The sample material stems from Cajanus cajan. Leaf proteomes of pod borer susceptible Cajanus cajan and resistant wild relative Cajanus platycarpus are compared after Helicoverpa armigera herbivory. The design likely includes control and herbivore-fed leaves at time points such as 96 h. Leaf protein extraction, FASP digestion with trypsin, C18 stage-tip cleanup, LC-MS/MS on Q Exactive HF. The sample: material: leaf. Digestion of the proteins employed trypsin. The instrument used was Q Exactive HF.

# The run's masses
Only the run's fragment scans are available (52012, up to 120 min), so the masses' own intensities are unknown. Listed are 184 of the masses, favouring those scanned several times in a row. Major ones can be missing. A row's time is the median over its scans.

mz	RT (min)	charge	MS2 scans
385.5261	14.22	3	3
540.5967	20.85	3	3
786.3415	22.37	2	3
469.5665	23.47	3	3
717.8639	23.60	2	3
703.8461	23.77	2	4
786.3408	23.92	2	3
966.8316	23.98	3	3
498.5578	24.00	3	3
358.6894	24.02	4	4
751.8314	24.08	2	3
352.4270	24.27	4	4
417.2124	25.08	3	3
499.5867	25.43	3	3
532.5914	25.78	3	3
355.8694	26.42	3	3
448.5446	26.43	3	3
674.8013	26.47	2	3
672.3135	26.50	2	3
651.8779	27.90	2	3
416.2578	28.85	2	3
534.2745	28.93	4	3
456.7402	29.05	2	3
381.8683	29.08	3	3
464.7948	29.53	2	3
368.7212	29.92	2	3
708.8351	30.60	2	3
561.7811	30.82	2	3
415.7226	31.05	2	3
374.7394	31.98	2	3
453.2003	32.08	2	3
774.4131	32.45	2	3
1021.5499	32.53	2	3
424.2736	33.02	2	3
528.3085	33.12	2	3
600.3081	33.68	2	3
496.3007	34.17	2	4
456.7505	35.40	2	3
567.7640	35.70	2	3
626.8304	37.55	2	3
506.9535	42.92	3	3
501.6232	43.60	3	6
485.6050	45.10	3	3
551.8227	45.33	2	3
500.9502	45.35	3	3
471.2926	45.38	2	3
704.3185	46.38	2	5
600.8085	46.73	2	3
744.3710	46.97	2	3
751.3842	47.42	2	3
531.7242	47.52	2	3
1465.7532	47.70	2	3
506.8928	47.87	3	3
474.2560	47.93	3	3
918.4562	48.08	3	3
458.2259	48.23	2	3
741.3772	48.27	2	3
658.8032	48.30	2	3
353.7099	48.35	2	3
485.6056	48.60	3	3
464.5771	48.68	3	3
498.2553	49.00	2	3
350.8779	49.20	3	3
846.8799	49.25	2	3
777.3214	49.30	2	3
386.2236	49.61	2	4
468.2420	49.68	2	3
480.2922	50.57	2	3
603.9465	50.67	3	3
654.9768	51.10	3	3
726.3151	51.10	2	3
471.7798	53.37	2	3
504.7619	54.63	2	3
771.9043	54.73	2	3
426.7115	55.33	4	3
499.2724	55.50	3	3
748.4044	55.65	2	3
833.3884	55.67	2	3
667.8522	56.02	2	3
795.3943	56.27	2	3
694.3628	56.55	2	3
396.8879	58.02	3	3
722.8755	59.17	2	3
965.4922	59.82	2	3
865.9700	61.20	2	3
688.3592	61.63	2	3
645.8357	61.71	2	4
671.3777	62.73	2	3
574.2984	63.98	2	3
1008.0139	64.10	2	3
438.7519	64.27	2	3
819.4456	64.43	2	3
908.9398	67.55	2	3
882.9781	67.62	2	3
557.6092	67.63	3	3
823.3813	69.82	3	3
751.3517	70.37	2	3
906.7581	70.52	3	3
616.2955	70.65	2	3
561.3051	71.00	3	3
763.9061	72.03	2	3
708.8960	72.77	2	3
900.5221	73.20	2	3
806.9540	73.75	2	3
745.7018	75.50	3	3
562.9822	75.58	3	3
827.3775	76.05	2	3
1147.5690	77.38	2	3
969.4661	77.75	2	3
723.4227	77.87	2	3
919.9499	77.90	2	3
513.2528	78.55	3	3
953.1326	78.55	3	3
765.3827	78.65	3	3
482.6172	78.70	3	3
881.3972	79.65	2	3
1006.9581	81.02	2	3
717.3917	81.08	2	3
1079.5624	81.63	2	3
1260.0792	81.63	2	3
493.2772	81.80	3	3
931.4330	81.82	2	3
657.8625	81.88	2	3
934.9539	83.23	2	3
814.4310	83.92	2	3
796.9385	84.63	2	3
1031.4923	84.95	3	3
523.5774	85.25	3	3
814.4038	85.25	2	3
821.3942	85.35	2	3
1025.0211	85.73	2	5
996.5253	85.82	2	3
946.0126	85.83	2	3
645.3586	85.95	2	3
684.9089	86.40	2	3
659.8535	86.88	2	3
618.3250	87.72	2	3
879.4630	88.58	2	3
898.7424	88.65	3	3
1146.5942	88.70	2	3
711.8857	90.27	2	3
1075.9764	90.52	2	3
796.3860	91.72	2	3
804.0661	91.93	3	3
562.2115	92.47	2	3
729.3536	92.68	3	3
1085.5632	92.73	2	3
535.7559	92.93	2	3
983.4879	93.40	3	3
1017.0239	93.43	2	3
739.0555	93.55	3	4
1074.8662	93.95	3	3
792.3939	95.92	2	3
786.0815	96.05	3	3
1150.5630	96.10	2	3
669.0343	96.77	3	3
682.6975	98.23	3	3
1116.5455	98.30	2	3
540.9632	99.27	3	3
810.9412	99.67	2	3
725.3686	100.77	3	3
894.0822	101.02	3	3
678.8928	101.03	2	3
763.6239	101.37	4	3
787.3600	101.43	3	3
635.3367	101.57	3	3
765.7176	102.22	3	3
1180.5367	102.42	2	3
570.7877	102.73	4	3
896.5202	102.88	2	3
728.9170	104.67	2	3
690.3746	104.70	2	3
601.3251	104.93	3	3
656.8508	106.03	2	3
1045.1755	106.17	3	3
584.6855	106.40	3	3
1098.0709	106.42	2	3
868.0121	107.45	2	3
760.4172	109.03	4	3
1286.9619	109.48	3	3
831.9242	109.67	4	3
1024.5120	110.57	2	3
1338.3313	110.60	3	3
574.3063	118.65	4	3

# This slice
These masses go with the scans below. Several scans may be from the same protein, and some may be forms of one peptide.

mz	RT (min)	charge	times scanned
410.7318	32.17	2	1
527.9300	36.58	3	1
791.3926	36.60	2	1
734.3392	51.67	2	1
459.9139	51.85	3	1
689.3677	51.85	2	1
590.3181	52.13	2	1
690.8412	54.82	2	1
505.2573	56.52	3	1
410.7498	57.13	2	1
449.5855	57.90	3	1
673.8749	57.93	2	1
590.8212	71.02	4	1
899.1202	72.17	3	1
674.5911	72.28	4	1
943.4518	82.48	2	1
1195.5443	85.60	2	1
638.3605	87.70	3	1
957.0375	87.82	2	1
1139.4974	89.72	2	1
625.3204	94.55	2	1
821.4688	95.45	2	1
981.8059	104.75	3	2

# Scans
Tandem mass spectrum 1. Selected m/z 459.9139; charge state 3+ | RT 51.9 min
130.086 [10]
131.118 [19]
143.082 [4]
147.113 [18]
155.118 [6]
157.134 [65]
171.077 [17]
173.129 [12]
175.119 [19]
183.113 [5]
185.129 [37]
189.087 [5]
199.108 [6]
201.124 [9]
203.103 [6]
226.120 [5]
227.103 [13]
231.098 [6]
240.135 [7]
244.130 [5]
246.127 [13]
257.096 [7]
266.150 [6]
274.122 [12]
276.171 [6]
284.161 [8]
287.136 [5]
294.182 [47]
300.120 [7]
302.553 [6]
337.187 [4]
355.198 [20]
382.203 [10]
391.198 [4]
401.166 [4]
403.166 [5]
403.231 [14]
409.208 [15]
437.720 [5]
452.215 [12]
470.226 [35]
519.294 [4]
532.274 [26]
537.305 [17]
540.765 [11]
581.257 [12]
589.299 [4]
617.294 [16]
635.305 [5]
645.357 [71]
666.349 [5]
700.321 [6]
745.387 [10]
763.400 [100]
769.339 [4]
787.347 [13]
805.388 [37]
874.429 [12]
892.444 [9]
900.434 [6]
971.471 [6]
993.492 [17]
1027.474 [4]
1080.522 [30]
Peptide: IALSTEPEKDFK
Certainty: 99%
Other possibilities: none in contention
Source protein: Protein transport protein SEC31 (KK1_021583, A0A151TLT5)
Identified fragments: {"130.086": "y1-NH3", "147.113": "y1", "157.134": "a2", "171.077": "int(ST-H2O)", "173.129": "int(LS-CO)", "183.113": "int(LS-H2O)", "185.129": "b2", "189.087": "int(ST)", "199.108": "int(EP-CO)", "201.124": "int(LS)", "203.103": "int(TE-CO)", "227.103": "int(EP)", "231.098": "int(TE)", "244.130": "int(KD)", "276.171": "y2-H2O", "294.182": "y2", "337.187": "int(PEK-H2O)", "355.198": "int(PEK)", "382.203": "y6++", "391.198": "y3-H2O", "409.208": "y3", "437.720": "y7-H2O++", "470.226": "int(PEKD)", "519.294": "y4-H2O", "537.305": "y4", "540.765": "y9++", "617.294": "int(PEKDF)", "666.349": "y5", "745.387": "y6-H2O", "763.400": "y6", "874.429": "y7-H2O", "892.444": "y7", "993.492": "y8", "1080.522": "y9"}
Probably mixed in: LC[Carbamidomethyl]LEVER (2+), giving y1 175.119, b2 274.122, y3 403.231, y4 532.274, y5 645.357, y6 805.388

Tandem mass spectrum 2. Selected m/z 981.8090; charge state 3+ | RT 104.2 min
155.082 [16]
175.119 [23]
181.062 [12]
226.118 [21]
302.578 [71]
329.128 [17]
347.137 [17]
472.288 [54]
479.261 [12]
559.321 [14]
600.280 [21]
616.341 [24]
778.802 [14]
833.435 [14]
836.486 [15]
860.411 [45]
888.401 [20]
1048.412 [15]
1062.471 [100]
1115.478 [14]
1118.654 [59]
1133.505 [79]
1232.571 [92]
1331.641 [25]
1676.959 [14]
Peptide: C[Carbamidomethyl]SVLQWNPDVATQLVVASDEDGSPSLR
Certainty: 90%
Other possibilities: none in contention
Source protein: Protein transport protein SEC31 (KK1_021583, A0A151TLT5)
Identified fragments: {"175.119": "y1", "329.128": "b3-H2O", "347.137": "b3", "472.288": "y4", "559.321": "y5", "616.341": "y6", "860.411": "y8", "888.401": "b7", "1062.471": "y10", "1133.505": "y11", "1232.571": "y12", "1331.641": "y13"}

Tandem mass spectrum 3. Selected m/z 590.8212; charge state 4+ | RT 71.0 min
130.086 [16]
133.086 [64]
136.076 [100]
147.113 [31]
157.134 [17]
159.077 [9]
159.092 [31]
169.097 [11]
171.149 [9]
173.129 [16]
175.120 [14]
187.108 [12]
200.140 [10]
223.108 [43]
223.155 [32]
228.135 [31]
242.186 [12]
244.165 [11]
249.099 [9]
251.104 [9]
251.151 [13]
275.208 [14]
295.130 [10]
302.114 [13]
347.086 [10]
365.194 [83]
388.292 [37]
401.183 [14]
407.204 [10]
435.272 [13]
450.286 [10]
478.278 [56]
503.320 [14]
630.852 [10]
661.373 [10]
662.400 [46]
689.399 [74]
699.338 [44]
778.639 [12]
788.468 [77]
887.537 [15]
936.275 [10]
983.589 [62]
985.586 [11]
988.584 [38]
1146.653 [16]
Peptide: VQHILASTSYNGTTVVWDLKK
Certainty: 99%
Other possibilities: none in contention
Source protein: Protein transport protein SEC31 (KK1_021583, A0A151TLT5)
Identified fragments: {"130.086": "y1-NH3", "136.076": "Imm-Y", "147.113": "y1", "159.077": "int(AS)", "159.092": "Imm-W", "200.140": "a2", "223.108": "int(SY-CO)", "223.155": "int(HI-CO)", "228.135": "b2", "242.186": "int(LK)", "251.104": "int(SY)", "251.151": "int(HI)", "275.208": "y2", "302.114": "int(WD)", "365.194": "b3", "388.292": "y3", "401.183": "int(VWD)", "435.272": "int(HILA)", "450.286": "a4", "478.278": "b4", "503.320": "y4", "630.852": "y11++", "662.400": "b6", "689.399": "y5", "788.468": "y6", "887.537": "y7", "988.584": "y8", "1146.653": "y10"}

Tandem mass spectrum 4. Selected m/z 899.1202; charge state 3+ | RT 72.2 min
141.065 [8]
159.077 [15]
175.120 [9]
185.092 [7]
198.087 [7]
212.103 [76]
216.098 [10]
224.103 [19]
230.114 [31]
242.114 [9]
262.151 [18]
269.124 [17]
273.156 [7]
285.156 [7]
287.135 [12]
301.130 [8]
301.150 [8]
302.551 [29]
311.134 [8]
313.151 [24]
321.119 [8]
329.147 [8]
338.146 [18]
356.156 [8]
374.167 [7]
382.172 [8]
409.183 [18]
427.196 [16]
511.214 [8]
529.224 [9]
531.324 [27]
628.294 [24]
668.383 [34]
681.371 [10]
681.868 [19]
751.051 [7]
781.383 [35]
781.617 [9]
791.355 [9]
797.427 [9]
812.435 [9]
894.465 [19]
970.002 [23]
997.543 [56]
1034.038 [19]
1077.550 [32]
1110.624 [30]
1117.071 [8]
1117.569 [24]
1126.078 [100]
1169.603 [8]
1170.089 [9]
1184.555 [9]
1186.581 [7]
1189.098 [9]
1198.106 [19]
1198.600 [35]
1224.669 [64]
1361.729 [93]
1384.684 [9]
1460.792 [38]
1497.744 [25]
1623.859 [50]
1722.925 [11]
Peptide: ASAAGSPSGASEVYVHNLVTEHGLVSR
Certainty: 99%
Other possibilities: none in contention
Source protein: Protein transport protein SEC31 (KK1_021583, A0A151TLT5)
Identified fragments: {"141.065": "b2-H2O", "159.077": "b2", "175.120": "y1", "185.092": "int(SP)", "198.087": "int(AGS-H2O)", "212.103": "b3-H2O", "216.098": "int(AGS)", "224.103": "int(GSP-H2O)", "230.114": "b3", "242.114": "int(GSP)", "262.151": "y2", "273.156": "a4", "287.135": "int(SAAG)", "301.150": "b4", "313.151": "int(AGSP)", "329.147": "int(GSPS)", "427.196": "b6-H2O", "529.224": "int(PSGASE)", "531.324": "y5", "668.383": "y6", "681.371": "y12++", "797.427": "y7", "812.435": "y14++", "970.002": "y17++", "997.543": "y9", "1034.038": "y19++", "1077.550": "y20++", "1110.624": "y10", "1117.071": "y21-H2O++", "1117.569": "y21-NH3++", "1126.078": "y21++", "1169.603": "y22++", "1189.098": "y23-H2O++", "1198.106": "y23++", "1198.600": "y23++ 13C", "1224.669": "y11", "1361.729": "y12", "1460.792": "y13", "1623.859": "y14", "1722.925": "y15"}

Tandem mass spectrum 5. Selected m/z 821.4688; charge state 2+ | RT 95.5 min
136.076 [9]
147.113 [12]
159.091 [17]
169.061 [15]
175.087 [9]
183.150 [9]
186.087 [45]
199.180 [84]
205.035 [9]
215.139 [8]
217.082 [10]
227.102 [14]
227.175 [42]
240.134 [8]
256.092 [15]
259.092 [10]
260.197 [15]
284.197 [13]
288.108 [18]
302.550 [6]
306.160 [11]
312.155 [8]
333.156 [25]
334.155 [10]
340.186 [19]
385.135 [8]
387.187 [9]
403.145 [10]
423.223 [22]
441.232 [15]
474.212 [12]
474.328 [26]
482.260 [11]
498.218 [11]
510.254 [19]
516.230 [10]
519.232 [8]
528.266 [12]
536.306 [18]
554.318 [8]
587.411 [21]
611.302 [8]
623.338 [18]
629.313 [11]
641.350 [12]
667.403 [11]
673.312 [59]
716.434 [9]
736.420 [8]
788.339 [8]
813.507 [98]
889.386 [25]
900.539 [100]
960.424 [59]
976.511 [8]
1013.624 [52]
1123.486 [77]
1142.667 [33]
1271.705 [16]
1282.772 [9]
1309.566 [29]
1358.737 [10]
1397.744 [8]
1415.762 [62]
Peptide: LLGSEELSPELTILK
Certainty: 99%
Other possibilities: none in contention
Source protein: Protein transport protein SEC31 (KK1_021583, A0A151TLT5)
Identified fragments: {"147.113": "y1", "199.180": "a2", "215.139": "int(LT)", "217.082": "int(SE)", "227.102": "int(PE)", "227.175": "b2", "259.092": "int(EE)", "260.197": "y2", "284.197": "b3", "340.186": "int(PEL)", "387.187": "int(LGSE)", "403.145": "int(GSEE)", "441.232": "int(PELT)", "474.328": "y4", "482.260": "b5-H2O", "554.318": "int(PELTI)", "587.411": "y5", "611.302": "b6-H2O", "629.313": "b6", "667.403": "int(PELTIL)", "813.507": "y7", "900.539": "y8", "1013.624": "y9", "1142.667": "y10", "1271.705": "y11", "1358.737": "y12", "1397.744": "y13-H2O", "1415.762": "y13"}

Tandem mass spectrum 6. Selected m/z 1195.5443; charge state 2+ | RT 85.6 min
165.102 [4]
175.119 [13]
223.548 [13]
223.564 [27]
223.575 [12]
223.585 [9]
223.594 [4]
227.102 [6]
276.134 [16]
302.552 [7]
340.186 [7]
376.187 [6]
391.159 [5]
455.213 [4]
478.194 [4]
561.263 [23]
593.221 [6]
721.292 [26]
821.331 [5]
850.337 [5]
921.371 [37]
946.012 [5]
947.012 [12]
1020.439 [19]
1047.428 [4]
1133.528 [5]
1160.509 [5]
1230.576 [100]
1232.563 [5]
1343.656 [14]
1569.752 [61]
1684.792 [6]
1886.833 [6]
Peptide: LDFQSDDPELPIVAEC[Carbamidomethyl]PSSDR
Certainty: 99%
Other possibilities: none in contention
Source protein: Protein transport protein SEC31 (KK1_021583, A0A151TLT5)
Identified fragments: {"175.119": "y1", "227.102": "int(PE)", "276.134": "int(FQ)", "340.186": "int(PEL)", "376.187": "b3", "391.159": "int(DFQ)", "455.213": "int(DPEL)", "478.194": "int(DFQS)", "561.263": "y5", "721.292": "y6", "821.331": "b7", "850.337": "y7", "921.371": "y8", "1020.439": "y9", "1047.428": "b9", "1133.528": "y10", "1160.509": "b10", "1230.576": "y11", "1343.656": "y12", "1569.752": "y14", "1684.792": "y15", "1886.833": "y17"}

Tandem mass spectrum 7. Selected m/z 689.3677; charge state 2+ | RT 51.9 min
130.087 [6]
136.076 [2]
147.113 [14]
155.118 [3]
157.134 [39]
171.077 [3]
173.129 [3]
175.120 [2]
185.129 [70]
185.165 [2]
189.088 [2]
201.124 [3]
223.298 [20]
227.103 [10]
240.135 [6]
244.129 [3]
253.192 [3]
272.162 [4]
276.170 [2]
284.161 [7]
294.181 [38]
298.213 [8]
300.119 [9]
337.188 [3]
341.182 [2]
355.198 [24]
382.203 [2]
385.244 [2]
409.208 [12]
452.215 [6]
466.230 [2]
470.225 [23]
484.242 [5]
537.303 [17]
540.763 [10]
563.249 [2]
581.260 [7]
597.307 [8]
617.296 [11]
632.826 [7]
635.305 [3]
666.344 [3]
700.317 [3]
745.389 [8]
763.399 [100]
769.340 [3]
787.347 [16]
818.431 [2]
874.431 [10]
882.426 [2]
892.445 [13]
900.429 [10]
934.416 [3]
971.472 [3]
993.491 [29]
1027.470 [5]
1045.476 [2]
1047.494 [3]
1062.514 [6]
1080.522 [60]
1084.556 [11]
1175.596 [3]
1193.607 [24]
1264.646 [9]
Same neutral mass as scan 1, in a different charge state and at about the same time. Recurring here: that scan's y4, y5, y6, y6++, y7, y8, y9 and y9++.
Peptide: IALSTEPEKDFK
Certainty: 99%
Other possibilities: none in contention
Source protein: Protein transport protein SEC31 (KK1_021583, A0A151TLT5)
Identified fragments: {"130.087": "y1-NH3", "147.113": "y1", "157.134": "a2", "171.077": "int(ST-H2O)", "173.129": "int(LS-CO)", "185.129": "b2", "189.088": "int(ST)", "201.124": "int(LS)", "227.103": "int(EP)", "244.129": "int(KD)", "272.162": "int(ALS)", "276.170": "y2-H2O", "294.181": "y2", "298.213": "b3", "337.188": "int(PEK-H2O)", "355.198": "int(PEK)", "382.203": "y6++", "385.244": "b4", "409.208": "y3", "470.225": "int(PEKD)", "484.242": "int(EPEK)", "537.303": "y4", "540.763": "y9++", "597.307": "y10++", "617.296": "int(PEKDF)", "632.826": "y11++", "666.344": "y5", "745.389": "y6-H2O", "763.399": "y6", "874.431": "y7-H2O", "892.445": "y7", "993.491": "y8", "1062.514": "y9-H2O", "1080.522": "y9", "1084.556": "b10", "1175.596": "y10-H2O", "1193.607": "y10", "1264.646": "y11"}

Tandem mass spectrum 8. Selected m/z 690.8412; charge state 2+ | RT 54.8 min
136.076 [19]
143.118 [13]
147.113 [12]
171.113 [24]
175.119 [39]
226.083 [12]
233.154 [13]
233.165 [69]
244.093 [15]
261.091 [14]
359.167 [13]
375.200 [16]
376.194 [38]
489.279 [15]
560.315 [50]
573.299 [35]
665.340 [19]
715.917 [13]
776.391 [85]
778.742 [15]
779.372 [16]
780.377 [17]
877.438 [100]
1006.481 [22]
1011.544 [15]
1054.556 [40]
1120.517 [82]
Peptide: LFNETSEALGGSR
Certainty: 99%
Other possibilities: none in contention
Source protein: Protein transport protein SEC31 (KK1_021583, A0A151TLT5)
Identified fragments: {"143.118": "int(LG-CO)", "171.113": "int(LG)", "175.119": "y1", "226.083": "int(NE-H2O)", "233.165": "a2", "244.093": "int(NE)", "359.167": "y4-NH3", "375.200": "b3", "376.194": "y4", "489.279": "y5", "560.315": "y6", "776.391": "y8", "877.438": "y9", "1006.481": "y10", "1120.517": "y11"}

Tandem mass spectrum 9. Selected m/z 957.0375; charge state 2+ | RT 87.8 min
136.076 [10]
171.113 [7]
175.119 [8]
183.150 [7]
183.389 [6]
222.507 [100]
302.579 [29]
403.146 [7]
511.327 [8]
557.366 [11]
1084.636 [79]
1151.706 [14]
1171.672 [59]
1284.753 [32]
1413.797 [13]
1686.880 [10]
Against scan 5, this peptide measures about 271.14 Da heavier. Moved by the same mass: scan 5's y7 to 1084.636 (y9 here), y8 to 1171.672 (y10 here), y9 to 1284.753 (y11 here), y10 to 1413.797 (y12 here), y13 to 1686.880 (y15 here).
Peptide: LLGSEELSPELTILKDR
Certainty: 90%
Other possibilities: none in contention
Source protein: Protein transport protein SEC31 (KK1_021583, A0A151TLT5)
Identified fragments: {"171.113": "int(LG)", "175.119": "y1", "403.146": "int(GSEE)", "1084.636": "y9", "1171.672": "y10", "1284.753": "y11", "1413.797": "y12", "1686.880": "y15"}

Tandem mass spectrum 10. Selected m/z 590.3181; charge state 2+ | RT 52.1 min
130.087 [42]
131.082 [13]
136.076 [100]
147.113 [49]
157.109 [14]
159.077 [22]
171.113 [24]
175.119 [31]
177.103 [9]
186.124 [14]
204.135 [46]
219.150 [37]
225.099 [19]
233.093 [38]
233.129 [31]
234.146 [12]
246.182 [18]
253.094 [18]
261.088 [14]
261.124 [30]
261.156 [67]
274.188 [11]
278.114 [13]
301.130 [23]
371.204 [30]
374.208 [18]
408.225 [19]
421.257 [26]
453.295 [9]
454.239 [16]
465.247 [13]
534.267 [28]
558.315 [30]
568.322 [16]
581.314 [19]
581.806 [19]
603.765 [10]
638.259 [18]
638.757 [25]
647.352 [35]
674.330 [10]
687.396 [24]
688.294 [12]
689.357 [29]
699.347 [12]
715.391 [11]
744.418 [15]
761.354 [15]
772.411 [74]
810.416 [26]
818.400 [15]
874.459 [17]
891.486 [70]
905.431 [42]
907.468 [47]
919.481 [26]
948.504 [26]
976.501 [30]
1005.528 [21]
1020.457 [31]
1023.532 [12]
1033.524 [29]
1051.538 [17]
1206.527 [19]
Peptide: RPAGVSFGFGGK
Certainty: 99%
Other possibilities: none in contention
Source protein: Protein transport protein SEC31 (KK1_021583, A0A151TLT5)
Identified fragments: {"130.087": "y1-NH3", "147.113": "y1", "186.124": "y2-H2O", "204.135": "y2", "261.156": "y3", "408.225": "y4", "465.247": "y5", "568.322": "b6", "581.314": "precursor-H2O++", "581.806": "precursor-NH3++", "687.396": "a7", "699.347": "y7", "715.391": "b7", "744.418": "a8", "772.411": "b8", "891.486": "a9", "919.481": "b9", "948.504": "a10", "976.501": "b10", "1005.528": "a11", "1023.532": "y11", "1033.524": "b11"}

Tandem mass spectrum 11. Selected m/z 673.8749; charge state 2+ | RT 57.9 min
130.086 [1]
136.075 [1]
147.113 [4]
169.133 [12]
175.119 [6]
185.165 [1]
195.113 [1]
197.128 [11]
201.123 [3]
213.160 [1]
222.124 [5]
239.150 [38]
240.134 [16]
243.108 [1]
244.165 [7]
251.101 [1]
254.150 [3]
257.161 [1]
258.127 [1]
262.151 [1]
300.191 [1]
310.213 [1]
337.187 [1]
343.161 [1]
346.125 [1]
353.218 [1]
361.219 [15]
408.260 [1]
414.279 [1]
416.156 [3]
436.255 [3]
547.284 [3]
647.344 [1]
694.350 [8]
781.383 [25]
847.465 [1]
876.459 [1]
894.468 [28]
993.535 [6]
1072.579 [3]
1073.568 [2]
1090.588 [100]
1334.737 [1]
Peptide: QKPVISFADSVR
Certainty: 99%
Other possibilities: none in contention
Source protein: Protein transport protein SEC31 (KK1_021583, A0A151TLT5)
Identified fragments: {"169.133": "int(PV-CO)", "175.119": "y1", "185.165": "int(VI-CO)", "197.128": "int(PV)", "201.123": "int(IS)", "213.160": "int(VI)", "239.150": "b2-H2O", "240.134": "b2-NH3", "257.161": "b2", "300.191": "int(VIS)", "310.213": "int(PVI)", "337.187": "b3-NH3", "361.219": "y3", "436.255": "b8++", "547.284": "y5", "694.350": "y6", "781.383": "y7", "876.459": "y8-H2O", "894.468": "y8", "993.535": "y9", "1072.579": "y10-H2O", "1073.568": "b10", "1090.588": "y10"}

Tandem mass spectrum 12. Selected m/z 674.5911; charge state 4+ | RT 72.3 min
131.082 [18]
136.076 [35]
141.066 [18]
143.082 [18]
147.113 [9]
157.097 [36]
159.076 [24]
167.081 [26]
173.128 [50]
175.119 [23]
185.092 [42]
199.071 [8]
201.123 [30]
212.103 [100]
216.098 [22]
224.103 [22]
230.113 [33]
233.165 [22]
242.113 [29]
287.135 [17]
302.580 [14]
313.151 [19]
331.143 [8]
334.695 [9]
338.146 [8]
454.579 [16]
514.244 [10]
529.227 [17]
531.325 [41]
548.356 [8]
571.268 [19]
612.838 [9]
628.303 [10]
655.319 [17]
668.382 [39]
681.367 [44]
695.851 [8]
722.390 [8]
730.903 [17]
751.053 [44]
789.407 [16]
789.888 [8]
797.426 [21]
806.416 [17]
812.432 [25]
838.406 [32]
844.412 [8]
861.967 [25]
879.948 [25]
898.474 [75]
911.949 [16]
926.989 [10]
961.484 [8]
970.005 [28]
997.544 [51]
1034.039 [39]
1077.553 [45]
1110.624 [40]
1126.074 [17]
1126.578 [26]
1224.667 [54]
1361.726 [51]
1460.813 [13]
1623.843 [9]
Same neutral mass as scan 4, at another charge and at about the same time. The peaks in common include scan 4's y11, y12, y12++, y14++, y17++, y19++, y20++ and y21++.
Peptide: ASAAGSPSGASEVYVHNLVTEHGLVSR
Certainty: 99%
Other possibilities: none in contention
Source protein: Protein transport protein SEC31 (KK1_021583, A0A151TLT5)
Identified fragments: {"131.082": "a2", "136.076": "Imm-Y", "141.066": "b2-H2O", "143.082": "int(AA)", "157.097": "int(SP-CO)", "159.076": "b2", "167.081": "int(SP-H2O)", "173.128": "int(VT-CO)", "175.119": "y1", "185.092": "int(SP)", "201.123": "int(VT)", "212.103": "b3-H2O", "216.098": "int(AGS)", "224.103": "int(GSP-H2O)", "230.113": "b3", "242.113": "int(GSP)", "287.135": "int(SAAG)", "313.151": "int(AGSP)", "334.695": "y6++", "454.579": "y12+++", "514.244": "int(YVHN)", "529.227": "int(PSGASE)", "531.325": "y5", "612.838": "y11++", "668.382": "y6", "681.367": "y12++", "722.390": "y13-NH3++", "730.903": "y13++", "751.053": "y21+++", "797.426": "y7", "812.432": "y14++", "861.967": "y15++", "898.474": "y8", "961.484": "y17-NH3++", "970.005": "y17++", "997.544": "y9", "1034.039": "y19++", "1077.553": "y20++", "1110.624": "y10", "1126.074": "y21++", "1126.578": "y21++ 13C", "1224.667": "y11", "1361.726": "y12"}

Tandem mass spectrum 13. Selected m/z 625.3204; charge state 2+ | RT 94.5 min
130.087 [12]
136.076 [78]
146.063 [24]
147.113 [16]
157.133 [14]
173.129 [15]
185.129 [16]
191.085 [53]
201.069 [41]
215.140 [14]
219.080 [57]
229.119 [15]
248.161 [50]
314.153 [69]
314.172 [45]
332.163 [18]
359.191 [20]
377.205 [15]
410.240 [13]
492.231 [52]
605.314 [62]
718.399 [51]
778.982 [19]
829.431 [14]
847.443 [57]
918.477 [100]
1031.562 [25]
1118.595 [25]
Peptide: unidentified

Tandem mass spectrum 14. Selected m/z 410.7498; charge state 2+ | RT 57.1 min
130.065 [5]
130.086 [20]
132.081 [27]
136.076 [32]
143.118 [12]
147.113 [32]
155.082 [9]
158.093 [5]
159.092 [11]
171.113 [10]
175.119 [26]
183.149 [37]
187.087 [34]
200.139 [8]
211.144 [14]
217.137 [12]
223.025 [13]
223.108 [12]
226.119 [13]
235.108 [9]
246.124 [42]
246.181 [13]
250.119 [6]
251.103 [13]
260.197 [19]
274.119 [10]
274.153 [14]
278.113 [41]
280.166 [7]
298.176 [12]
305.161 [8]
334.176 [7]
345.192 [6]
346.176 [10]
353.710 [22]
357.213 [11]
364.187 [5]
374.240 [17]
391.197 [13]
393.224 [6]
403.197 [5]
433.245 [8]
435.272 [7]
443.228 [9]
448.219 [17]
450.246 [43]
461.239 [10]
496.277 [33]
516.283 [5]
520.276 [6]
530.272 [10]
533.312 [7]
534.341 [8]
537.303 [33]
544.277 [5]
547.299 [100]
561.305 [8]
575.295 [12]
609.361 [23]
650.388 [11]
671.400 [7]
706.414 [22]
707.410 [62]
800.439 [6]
Peptide: IGIYNIK
Certainty: 99%
Other possibilities: none in contention
Source protein: Protein transport protein SEC31 (KK1_021583, A0A151TLT5)
Identified fragments: {"130.086": "y1-NH3", "136.076": "Imm-Y", "143.118": "a2", "147.113": "y1", "171.113": "b2", "260.197": "y2", "334.176": "int(GIY)", "357.213": "y3-NH3", "374.240": "y3", "391.197": "int(IYN)", "448.219": "int(GIYN)", "520.276": "y4-NH3", "533.312": "a5", "537.303": "y4", "544.277": "b5-NH3", "561.305": "b5", "650.388": "y5", "707.410": "y6"}

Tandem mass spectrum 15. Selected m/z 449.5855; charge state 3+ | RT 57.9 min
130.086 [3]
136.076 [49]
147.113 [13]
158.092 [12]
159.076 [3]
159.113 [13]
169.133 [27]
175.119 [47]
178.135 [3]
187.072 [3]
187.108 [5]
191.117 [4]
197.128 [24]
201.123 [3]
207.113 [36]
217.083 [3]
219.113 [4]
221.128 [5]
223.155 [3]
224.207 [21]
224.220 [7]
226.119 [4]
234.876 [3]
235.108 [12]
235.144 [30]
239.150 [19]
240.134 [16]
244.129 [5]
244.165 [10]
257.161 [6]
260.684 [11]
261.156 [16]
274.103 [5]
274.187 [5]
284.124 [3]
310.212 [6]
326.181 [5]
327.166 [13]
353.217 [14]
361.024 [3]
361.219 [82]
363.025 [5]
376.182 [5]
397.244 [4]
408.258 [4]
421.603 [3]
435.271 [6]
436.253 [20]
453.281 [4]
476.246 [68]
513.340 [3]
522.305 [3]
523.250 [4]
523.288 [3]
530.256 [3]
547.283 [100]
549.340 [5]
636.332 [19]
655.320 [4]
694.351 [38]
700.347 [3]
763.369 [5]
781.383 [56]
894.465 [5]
Same neutral mass as scan 11, at another charge and at about the same time. Shared peaks include that scan's b2, b8++, y1, y3, y5, y6, y7 and y8.
Peptide: QKPVISFADSVR
Certainty: 99%
Other possibilities: none in contention
Source protein: Protein transport protein SEC31 (KK1_021583, A0A151TLT5)
Identified fragments: {"158.092": "y1-NH3", "159.076": "int(AD-CO)", "159.113": "int(SV-CO)", "169.133": "int(PV-CO)", "175.119": "y1", "187.072": "int(AD)", "187.108": "int(SV)", "191.117": "int(FA-CO)", "197.128": "int(PV)", "201.123": "int(IS)", "207.113": "int(SF-CO)", "219.113": "int(FA)", "235.108": "int(SF)", "239.150": "b2-H2O", "240.134": "b2-NH3", "257.161": "b2", "274.103": "int(ADS)", "274.187": "y2", "310.212": "int(PVI)", "361.219": "y3", "397.244": "int(PVIS)", "435.271": "b4-H2O", "436.253": "b8++", "453.281": "b4", "476.246": "y4", "530.256": "y5-NH3", "547.283": "y5", "549.340": "b5-NH3", "694.351": "y6", "763.369": "y7-H2O", "781.383": "y7", "894.465": "y8"}

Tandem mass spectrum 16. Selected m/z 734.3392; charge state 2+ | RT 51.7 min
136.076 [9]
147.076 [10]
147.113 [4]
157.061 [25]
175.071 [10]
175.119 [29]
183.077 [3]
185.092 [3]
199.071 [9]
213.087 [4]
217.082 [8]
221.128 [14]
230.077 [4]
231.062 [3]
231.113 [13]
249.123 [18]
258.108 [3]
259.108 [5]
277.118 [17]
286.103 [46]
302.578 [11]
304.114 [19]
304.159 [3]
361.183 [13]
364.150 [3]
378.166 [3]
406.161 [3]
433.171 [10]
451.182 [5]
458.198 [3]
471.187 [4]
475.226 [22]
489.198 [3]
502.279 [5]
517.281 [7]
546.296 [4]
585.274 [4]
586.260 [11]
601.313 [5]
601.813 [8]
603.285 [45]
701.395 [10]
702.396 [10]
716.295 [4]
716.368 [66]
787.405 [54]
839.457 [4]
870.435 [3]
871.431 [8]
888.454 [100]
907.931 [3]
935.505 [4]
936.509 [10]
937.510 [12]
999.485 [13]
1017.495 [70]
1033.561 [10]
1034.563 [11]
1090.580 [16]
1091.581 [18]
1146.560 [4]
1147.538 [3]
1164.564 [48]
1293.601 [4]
Peptide: SSEFETAIQNGER
Certainty: 99%
Other possibilities: none in contention
Source protein: Protein transport protein SEC31 (KK1_021583, A0A151TLT5)
Identified fragments: {"147.076": "a2", "157.061": "b2-H2O", "175.071": "b2", "175.119": "y1", "199.071": "int(SE-H2O)", "217.082": "int(SE)", "249.123": "int(EF-CO)", "259.108": "int(EF-H2O)", "277.118": "int(EF)", "286.103": "b3-H2O", "304.114": "b3", "304.159": "y2", "361.183": "y3", "364.150": "int(SEF)", "378.166": "int(FET)", "406.161": "int(EFE)", "433.171": "b4-H2O", "451.182": "b4", "458.198": "y4-NH3", "475.226": "y4", "585.274": "y5-H2O", "586.260": "y5-NH3", "603.285": "y5", "716.368": "y6", "787.405": "y7", "870.435": "y8-H2O", "871.431": "y8-NH3", "888.454": "y8", "999.485": "y9-H2O", "1017.495": "y9", "1146.560": "y10-H2O", "1147.538": "y10-NH3", "1164.564": "y10", "1293.601": "y11"}

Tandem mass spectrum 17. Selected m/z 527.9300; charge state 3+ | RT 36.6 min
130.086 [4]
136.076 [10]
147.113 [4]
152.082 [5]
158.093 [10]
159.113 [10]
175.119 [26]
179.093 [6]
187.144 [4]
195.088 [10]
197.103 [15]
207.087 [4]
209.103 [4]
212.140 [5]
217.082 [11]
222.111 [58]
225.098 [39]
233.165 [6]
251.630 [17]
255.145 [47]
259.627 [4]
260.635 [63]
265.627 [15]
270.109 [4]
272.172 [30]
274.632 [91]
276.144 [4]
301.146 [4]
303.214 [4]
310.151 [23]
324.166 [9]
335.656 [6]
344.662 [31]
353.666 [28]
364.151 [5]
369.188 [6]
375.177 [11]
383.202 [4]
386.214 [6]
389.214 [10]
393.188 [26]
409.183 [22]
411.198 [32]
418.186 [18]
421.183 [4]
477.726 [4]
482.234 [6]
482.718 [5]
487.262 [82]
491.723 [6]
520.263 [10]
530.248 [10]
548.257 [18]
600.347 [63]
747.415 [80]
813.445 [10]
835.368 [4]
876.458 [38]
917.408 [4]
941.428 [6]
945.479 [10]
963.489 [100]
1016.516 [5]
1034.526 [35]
Peptide: HSVSHASEFITNPR
Certainty: 99%
Other possibilities: none in contention
Source protein: Monoglyceride lipase (KK1_007386, A0A151U5Z3)
Identified fragments: {"158.093": "y1-NH3", "175.119": "y1", "197.103": "a2", "207.087": "b2-H2O", "209.103": "int(HA)", "217.082": "int(SE)", "225.098": "b2", "255.145": "y2-NH3", "265.627": "b5-H2O++", "272.172": "y2", "274.632": "b5++", "301.146": "b6-H2O++", "310.151": "b6++", "324.166": "b3", "344.662": "b7-H2O++", "353.666": "b7++", "364.151": "int(SEF)", "369.188": "y3-NH3", "383.202": "a4", "386.214": "y3", "393.188": "b4-H2O", "409.183": "b8-H2O++", "411.198": "b4", "418.186": "b8++", "482.718": "b9-H2O++", "487.262": "y4", "491.723": "b9++", "520.263": "a5", "530.248": "b5-H2O", "548.257": "b5", "600.347": "y5", "747.415": "y6", "835.368": "b8", "876.458": "y7", "945.479": "y8-H2O", "963.489": "y8", "1016.516": "y9-H2O", "1034.526": "y9"}

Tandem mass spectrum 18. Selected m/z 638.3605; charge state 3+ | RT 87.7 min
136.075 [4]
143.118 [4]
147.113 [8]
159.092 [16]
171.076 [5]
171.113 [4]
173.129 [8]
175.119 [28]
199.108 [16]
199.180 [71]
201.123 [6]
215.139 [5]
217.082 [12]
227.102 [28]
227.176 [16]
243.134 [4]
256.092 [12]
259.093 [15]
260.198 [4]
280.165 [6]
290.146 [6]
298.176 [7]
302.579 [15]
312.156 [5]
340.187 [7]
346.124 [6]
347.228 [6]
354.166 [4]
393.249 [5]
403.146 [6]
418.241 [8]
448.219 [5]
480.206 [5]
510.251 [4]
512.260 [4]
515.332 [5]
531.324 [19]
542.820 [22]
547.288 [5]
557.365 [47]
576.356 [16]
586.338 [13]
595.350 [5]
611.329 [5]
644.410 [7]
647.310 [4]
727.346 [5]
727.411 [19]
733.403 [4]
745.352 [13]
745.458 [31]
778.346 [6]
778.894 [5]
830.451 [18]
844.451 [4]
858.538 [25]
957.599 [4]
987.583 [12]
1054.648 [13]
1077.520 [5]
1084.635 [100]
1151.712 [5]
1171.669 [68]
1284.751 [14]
The same neutral mass as scan 9, at another charge and at about the same time. The peaks in common include scan 9's y1, y9, y10 and y11.
Peptide: LLGSEELSPELTILKDR
Certainty: 99%
Other possibilities: none in contention
Source protein: Protein transport protein SEC31 (KK1_021583, A0A151TLT5)
Identified fragments: {"143.118": "int(LG-CO)", "171.113": "int(LG)", "173.129": "int(LS-CO)", "175.119": "y1", "199.108": "int(PE-CO)", "199.180": "a2", "201.123": "int(LS)", "215.139": "int(LT)", "217.082": "int(SE)", "227.102": "int(PE)", "227.176": "b2", "243.134": "int(EL)", "259.093": "int(EE)", "280.165": "int(LSP-H2O)", "290.146": "y2", "298.176": "int(LSP)", "340.187": "int(PEL)", "346.124": "int(SEE)", "403.146": "int(GSEE)", "418.241": "y3", "531.324": "y4", "542.820": "y9++", "586.338": "y10++", "644.410": "y5", "745.458": "y6", "858.538": "y7", "987.583": "y8", "1084.635": "y9", "1171.669": "y10", "1284.751": "y11"}
Probably mixed in: NHLFVPGPVNIPDQVIR (3+), giving b4 512.260, y4 515.332, b5 611.329, y6 727.411

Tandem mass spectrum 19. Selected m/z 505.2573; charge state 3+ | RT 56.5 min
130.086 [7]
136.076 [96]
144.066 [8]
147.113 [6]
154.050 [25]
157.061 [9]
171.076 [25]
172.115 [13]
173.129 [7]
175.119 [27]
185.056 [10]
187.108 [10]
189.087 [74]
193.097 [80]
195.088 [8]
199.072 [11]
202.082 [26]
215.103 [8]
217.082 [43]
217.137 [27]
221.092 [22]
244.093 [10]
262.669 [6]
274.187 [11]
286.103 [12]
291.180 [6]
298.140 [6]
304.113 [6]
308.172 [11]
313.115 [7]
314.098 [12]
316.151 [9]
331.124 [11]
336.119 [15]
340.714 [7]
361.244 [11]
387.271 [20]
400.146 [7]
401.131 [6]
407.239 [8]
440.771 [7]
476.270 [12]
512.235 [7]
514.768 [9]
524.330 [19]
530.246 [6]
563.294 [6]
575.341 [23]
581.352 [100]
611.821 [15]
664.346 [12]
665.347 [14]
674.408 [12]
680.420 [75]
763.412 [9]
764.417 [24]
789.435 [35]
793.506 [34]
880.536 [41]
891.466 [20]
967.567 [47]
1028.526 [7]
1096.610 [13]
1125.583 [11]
Peptide: SESNESSLVGHLVR
Certainty: 99%
Other possibilities: none in contention
Source protein: Protein transport protein SEC31 (KK1_021583, A0A151TLT5)
Identified fragments: {"175.119": "y1", "189.087": "a2", "195.088": "int(GH)", "199.072": "b2-H2O", "202.082": "int(SN)", "217.082": "b2", "244.093": "int(NE)", "262.669": "y4++", "274.187": "y2", "286.103": "b3-H2O", "291.180": "y5++", "304.113": "b3", "308.172": "int(GHL)", "313.115": "int(ESN-H2O)", "331.124": "int(ESN)", "340.714": "y6++", "387.271": "y3", "400.146": "b4-H2O", "401.131": "b4-NH3", "407.239": "int(LVGH)", "440.771": "y8++", "524.330": "y4", "581.352": "y5", "680.420": "y6", "793.506": "y7", "880.536": "y8", "967.567": "y9", "1096.610": "y10"}

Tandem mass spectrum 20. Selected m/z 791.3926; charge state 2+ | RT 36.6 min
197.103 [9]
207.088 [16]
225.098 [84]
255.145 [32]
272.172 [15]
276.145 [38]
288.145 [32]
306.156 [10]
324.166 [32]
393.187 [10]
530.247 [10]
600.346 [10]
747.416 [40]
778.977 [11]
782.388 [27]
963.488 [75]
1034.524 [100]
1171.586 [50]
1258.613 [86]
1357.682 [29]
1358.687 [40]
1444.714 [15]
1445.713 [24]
Same neutral mass as scan 17, at another charge and at about the same time. Shared peaks include scan 17's b2, b3, y2, y5, y6, y8 and y9.
Peptide: HSVSHASEFITNPR
Certainty: 99%
Other possibilities: none in contention
Source protein: Monoglyceride lipase (KK1_007386, A0A151U5Z3)
Identified fragments: {"197.103": "a2", "207.088": "b2-H2O", "225.098": "b2", "255.145": "y2-NH3", "272.172": "y2", "306.156": "b3-H2O", "324.166": "b3", "393.187": "b4-H2O", "530.247": "b5-H2O", "600.346": "y5", "747.416": "y6", "782.388": "precursor-H2O++", "963.488": "y8", "1034.524": "y9", "1171.586": "y10", "1258.613": "y11", "1357.682": "y12", "1358.687": "y12 13C", "1444.714": "y13", "1445.713": "y13 13C"}

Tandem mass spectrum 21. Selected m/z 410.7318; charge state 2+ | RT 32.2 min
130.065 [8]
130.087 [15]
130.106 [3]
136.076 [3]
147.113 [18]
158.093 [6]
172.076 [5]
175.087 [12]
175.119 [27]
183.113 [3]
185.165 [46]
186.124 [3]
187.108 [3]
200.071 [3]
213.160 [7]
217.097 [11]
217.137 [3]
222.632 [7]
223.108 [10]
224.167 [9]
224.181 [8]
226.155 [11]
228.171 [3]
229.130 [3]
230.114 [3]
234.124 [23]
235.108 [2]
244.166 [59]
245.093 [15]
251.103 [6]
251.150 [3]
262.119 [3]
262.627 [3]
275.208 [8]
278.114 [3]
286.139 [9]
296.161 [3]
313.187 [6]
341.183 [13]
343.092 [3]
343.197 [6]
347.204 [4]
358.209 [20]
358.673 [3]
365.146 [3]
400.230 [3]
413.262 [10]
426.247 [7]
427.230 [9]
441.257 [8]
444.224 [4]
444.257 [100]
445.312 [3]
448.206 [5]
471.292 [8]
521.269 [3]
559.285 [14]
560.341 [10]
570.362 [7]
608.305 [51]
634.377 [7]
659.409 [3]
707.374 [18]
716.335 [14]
Peptide: LVSYNPK
Certainty: 99%
Other possibilities: none in contention
Source protein: Protein transport protein SEC31 (KK1_021583, A0A151TLT5)
Identified fragments: {"130.087": "y1-NH3", "136.076": "Imm-Y", "147.113": "y1", "185.165": "a2", "213.160": "b2", "226.155": "y2-H2O", "244.166": "y2", "341.183": "y3-NH3", "358.209": "y3", "365.146": "int(SYN)", "521.269": "y4", "559.285": "b5-H2O", "608.305": "y5", "707.374": "y6"}

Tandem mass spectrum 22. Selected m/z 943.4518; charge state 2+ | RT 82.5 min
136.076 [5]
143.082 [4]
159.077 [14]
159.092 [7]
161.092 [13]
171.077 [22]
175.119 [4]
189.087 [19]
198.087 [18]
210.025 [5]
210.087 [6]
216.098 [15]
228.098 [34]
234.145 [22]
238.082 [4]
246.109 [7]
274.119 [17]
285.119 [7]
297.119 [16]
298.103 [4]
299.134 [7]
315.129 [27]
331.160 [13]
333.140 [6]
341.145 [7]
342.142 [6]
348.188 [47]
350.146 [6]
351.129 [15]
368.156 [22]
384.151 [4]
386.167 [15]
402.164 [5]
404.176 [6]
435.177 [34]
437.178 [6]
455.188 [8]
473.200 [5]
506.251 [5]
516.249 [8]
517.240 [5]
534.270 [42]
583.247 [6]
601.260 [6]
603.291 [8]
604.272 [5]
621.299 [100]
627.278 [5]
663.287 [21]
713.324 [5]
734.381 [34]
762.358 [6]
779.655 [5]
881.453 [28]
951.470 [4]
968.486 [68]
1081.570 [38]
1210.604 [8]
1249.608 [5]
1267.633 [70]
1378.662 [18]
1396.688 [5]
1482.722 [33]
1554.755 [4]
Peptide: STGSASQGEISFLSWNSK
Certainty: 99%
Other possibilities: none in contention
Source protein: Protein transport protein SEC31 (KK1_021583, A0A151TLT5)
Identified fragments: {"159.077": "int(TG)", "159.092": "Imm-W", "161.092": "a2", "171.077": "b2-H2O", "189.087": "b2", "198.087": "int(SQ-H2O)", "216.098": "int(SQ)", "228.098": "b3-H2O", "234.145": "y2", "246.109": "b3", "274.119": "int(SW)", "315.129": "b4-H2O", "331.160": "y3-NH3", "333.140": "b4", "348.188": "y3", "386.167": "b5-H2O", "402.164": "int(SQGE)", "404.176": "b5", "473.200": "b6-H2O", "517.240": "y4-NH3", "534.270": "y4", "601.260": "b7-H2O", "603.291": "y5-H2O", "604.272": "y5-NH3", "621.299": "y5", "734.381": "y6", "881.453": "y7", "968.486": "y8", "1081.570": "y9", "1210.604": "y10", "1267.633": "y11", "1378.662": "y12-NH3", "1482.722": "y13"}

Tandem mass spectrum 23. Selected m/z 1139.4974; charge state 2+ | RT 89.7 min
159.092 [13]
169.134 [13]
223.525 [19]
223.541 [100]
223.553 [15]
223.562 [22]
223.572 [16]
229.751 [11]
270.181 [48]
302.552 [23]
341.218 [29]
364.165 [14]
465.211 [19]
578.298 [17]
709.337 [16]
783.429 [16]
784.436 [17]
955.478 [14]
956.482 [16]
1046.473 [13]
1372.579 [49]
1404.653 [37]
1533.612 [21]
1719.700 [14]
Peptide: GVIAMSWC[Carbamidomethyl]PNDSSYMLTC[Carbamidomethyl]GK picked at isotope +1
Certainty: 90%
Other possibilities: none in contention
Source protein: Protein transport protein SEC31 (KK1_021583, A0A151TLT5)
Identified fragments: {"159.092": "Imm-W", "270.181": "b3", "341.218": "b4", "364.165": "y3", "465.211": "y4", "578.298": "y5", "709.337": "y6", "1046.473": "y9", "1372.579": "y12"}

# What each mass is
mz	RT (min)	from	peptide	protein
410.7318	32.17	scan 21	LVSYNPK	Protein transport protein SEC31 (A0A151TLT5)
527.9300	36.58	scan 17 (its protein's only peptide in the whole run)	HSVSHASEFITNPR	Monoglyceride lipase (A0A151U5Z3) (rests on one peptide)
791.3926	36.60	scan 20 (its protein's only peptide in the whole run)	HSVSHASEFITNPR	Monoglyceride lipase (A0A151U5Z3) (rests on one peptide)
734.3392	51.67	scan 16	SSEFETAIQNGER	Protein transport protein SEC31 (A0A151TLT5)
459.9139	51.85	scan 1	IALSTEPEKDFK	Protein transport protein SEC31 (A0A151TLT5)
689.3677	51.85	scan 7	IALSTEPEKDFK	Protein transport protein SEC31 (A0A151TLT5)
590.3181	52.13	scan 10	RPAGVSFGFGGK	Protein transport protein SEC31 (A0A151TLT5)
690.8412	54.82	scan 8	LFNETSEALGGSR	Protein transport protein SEC31 (A0A151TLT5)
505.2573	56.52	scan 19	SESNESSLVGHLVR	Protein transport protein SEC31 (A0A151TLT5)
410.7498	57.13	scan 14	IGIYNIK	Protein transport protein SEC31 (A0A151TLT5)
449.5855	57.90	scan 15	QKPVISFADSVR	Protein transport protein SEC31 (A0A151TLT5)
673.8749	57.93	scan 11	QKPVISFADSVR	Protein transport protein SEC31 (A0A151TLT5)
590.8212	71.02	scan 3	VQHILASTSYNGTTVVWDLKK	Protein transport protein SEC31 (A0A151TLT5)
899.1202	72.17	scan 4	ASAAGSPSGASEVYVHNLVTEHGLVSR	Protein transport protein SEC31 (A0A151TLT5)
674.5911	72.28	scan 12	ASAAGSPSGASEVYVHNLVTEHGLVSR	Protein transport protein SEC31 (A0A151TLT5)
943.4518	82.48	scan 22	STGSASQGEISFLSWNSK	Protein transport protein SEC31 (A0A151TLT5)
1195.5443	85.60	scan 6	LDFQSDDPELPIVAEC[Carbamidomethyl]PSSDR	Protein transport protein SEC31 (A0A151TLT5)
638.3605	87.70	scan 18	LLGSEELSPELTILKDR	Protein transport protein SEC31 (A0A151TLT5)
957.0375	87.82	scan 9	LLGSEELSPELTILKDR	Protein transport protein SEC31 (A0A151TLT5)
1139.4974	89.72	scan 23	GVIAMSWC[Carbamidomethyl]PNDSSYMLTC[Carbamidomethyl]GK picked at isotope +1	Protein transport protein SEC31 (A0A151TLT5)
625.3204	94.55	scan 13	no label	-
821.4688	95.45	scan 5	LLGSEELSPELTILK	Protein transport protein SEC31 (A0A151TLT5)
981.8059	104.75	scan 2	C[Carbamidomethyl]SVLQWNPDVATQLVVASDEDGSPSLR	Protein transport protein SEC31 (A0A151TLT5)

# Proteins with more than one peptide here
- Scans 1, 2, 3, 4, 5, 6, 7, 8, 9, 10, 11, 12, 14, 15, 16, 18, 19, 21, 22 and 23: 16 peptides of Protein transport protein SEC31 (KK1_021583, A0A151TLT5). These scans cover residues 46-66, 107-120, 166-216, 219-245, 265-284, 331-337, 360-418, 709-737 and 967-979 of its 1065 residues.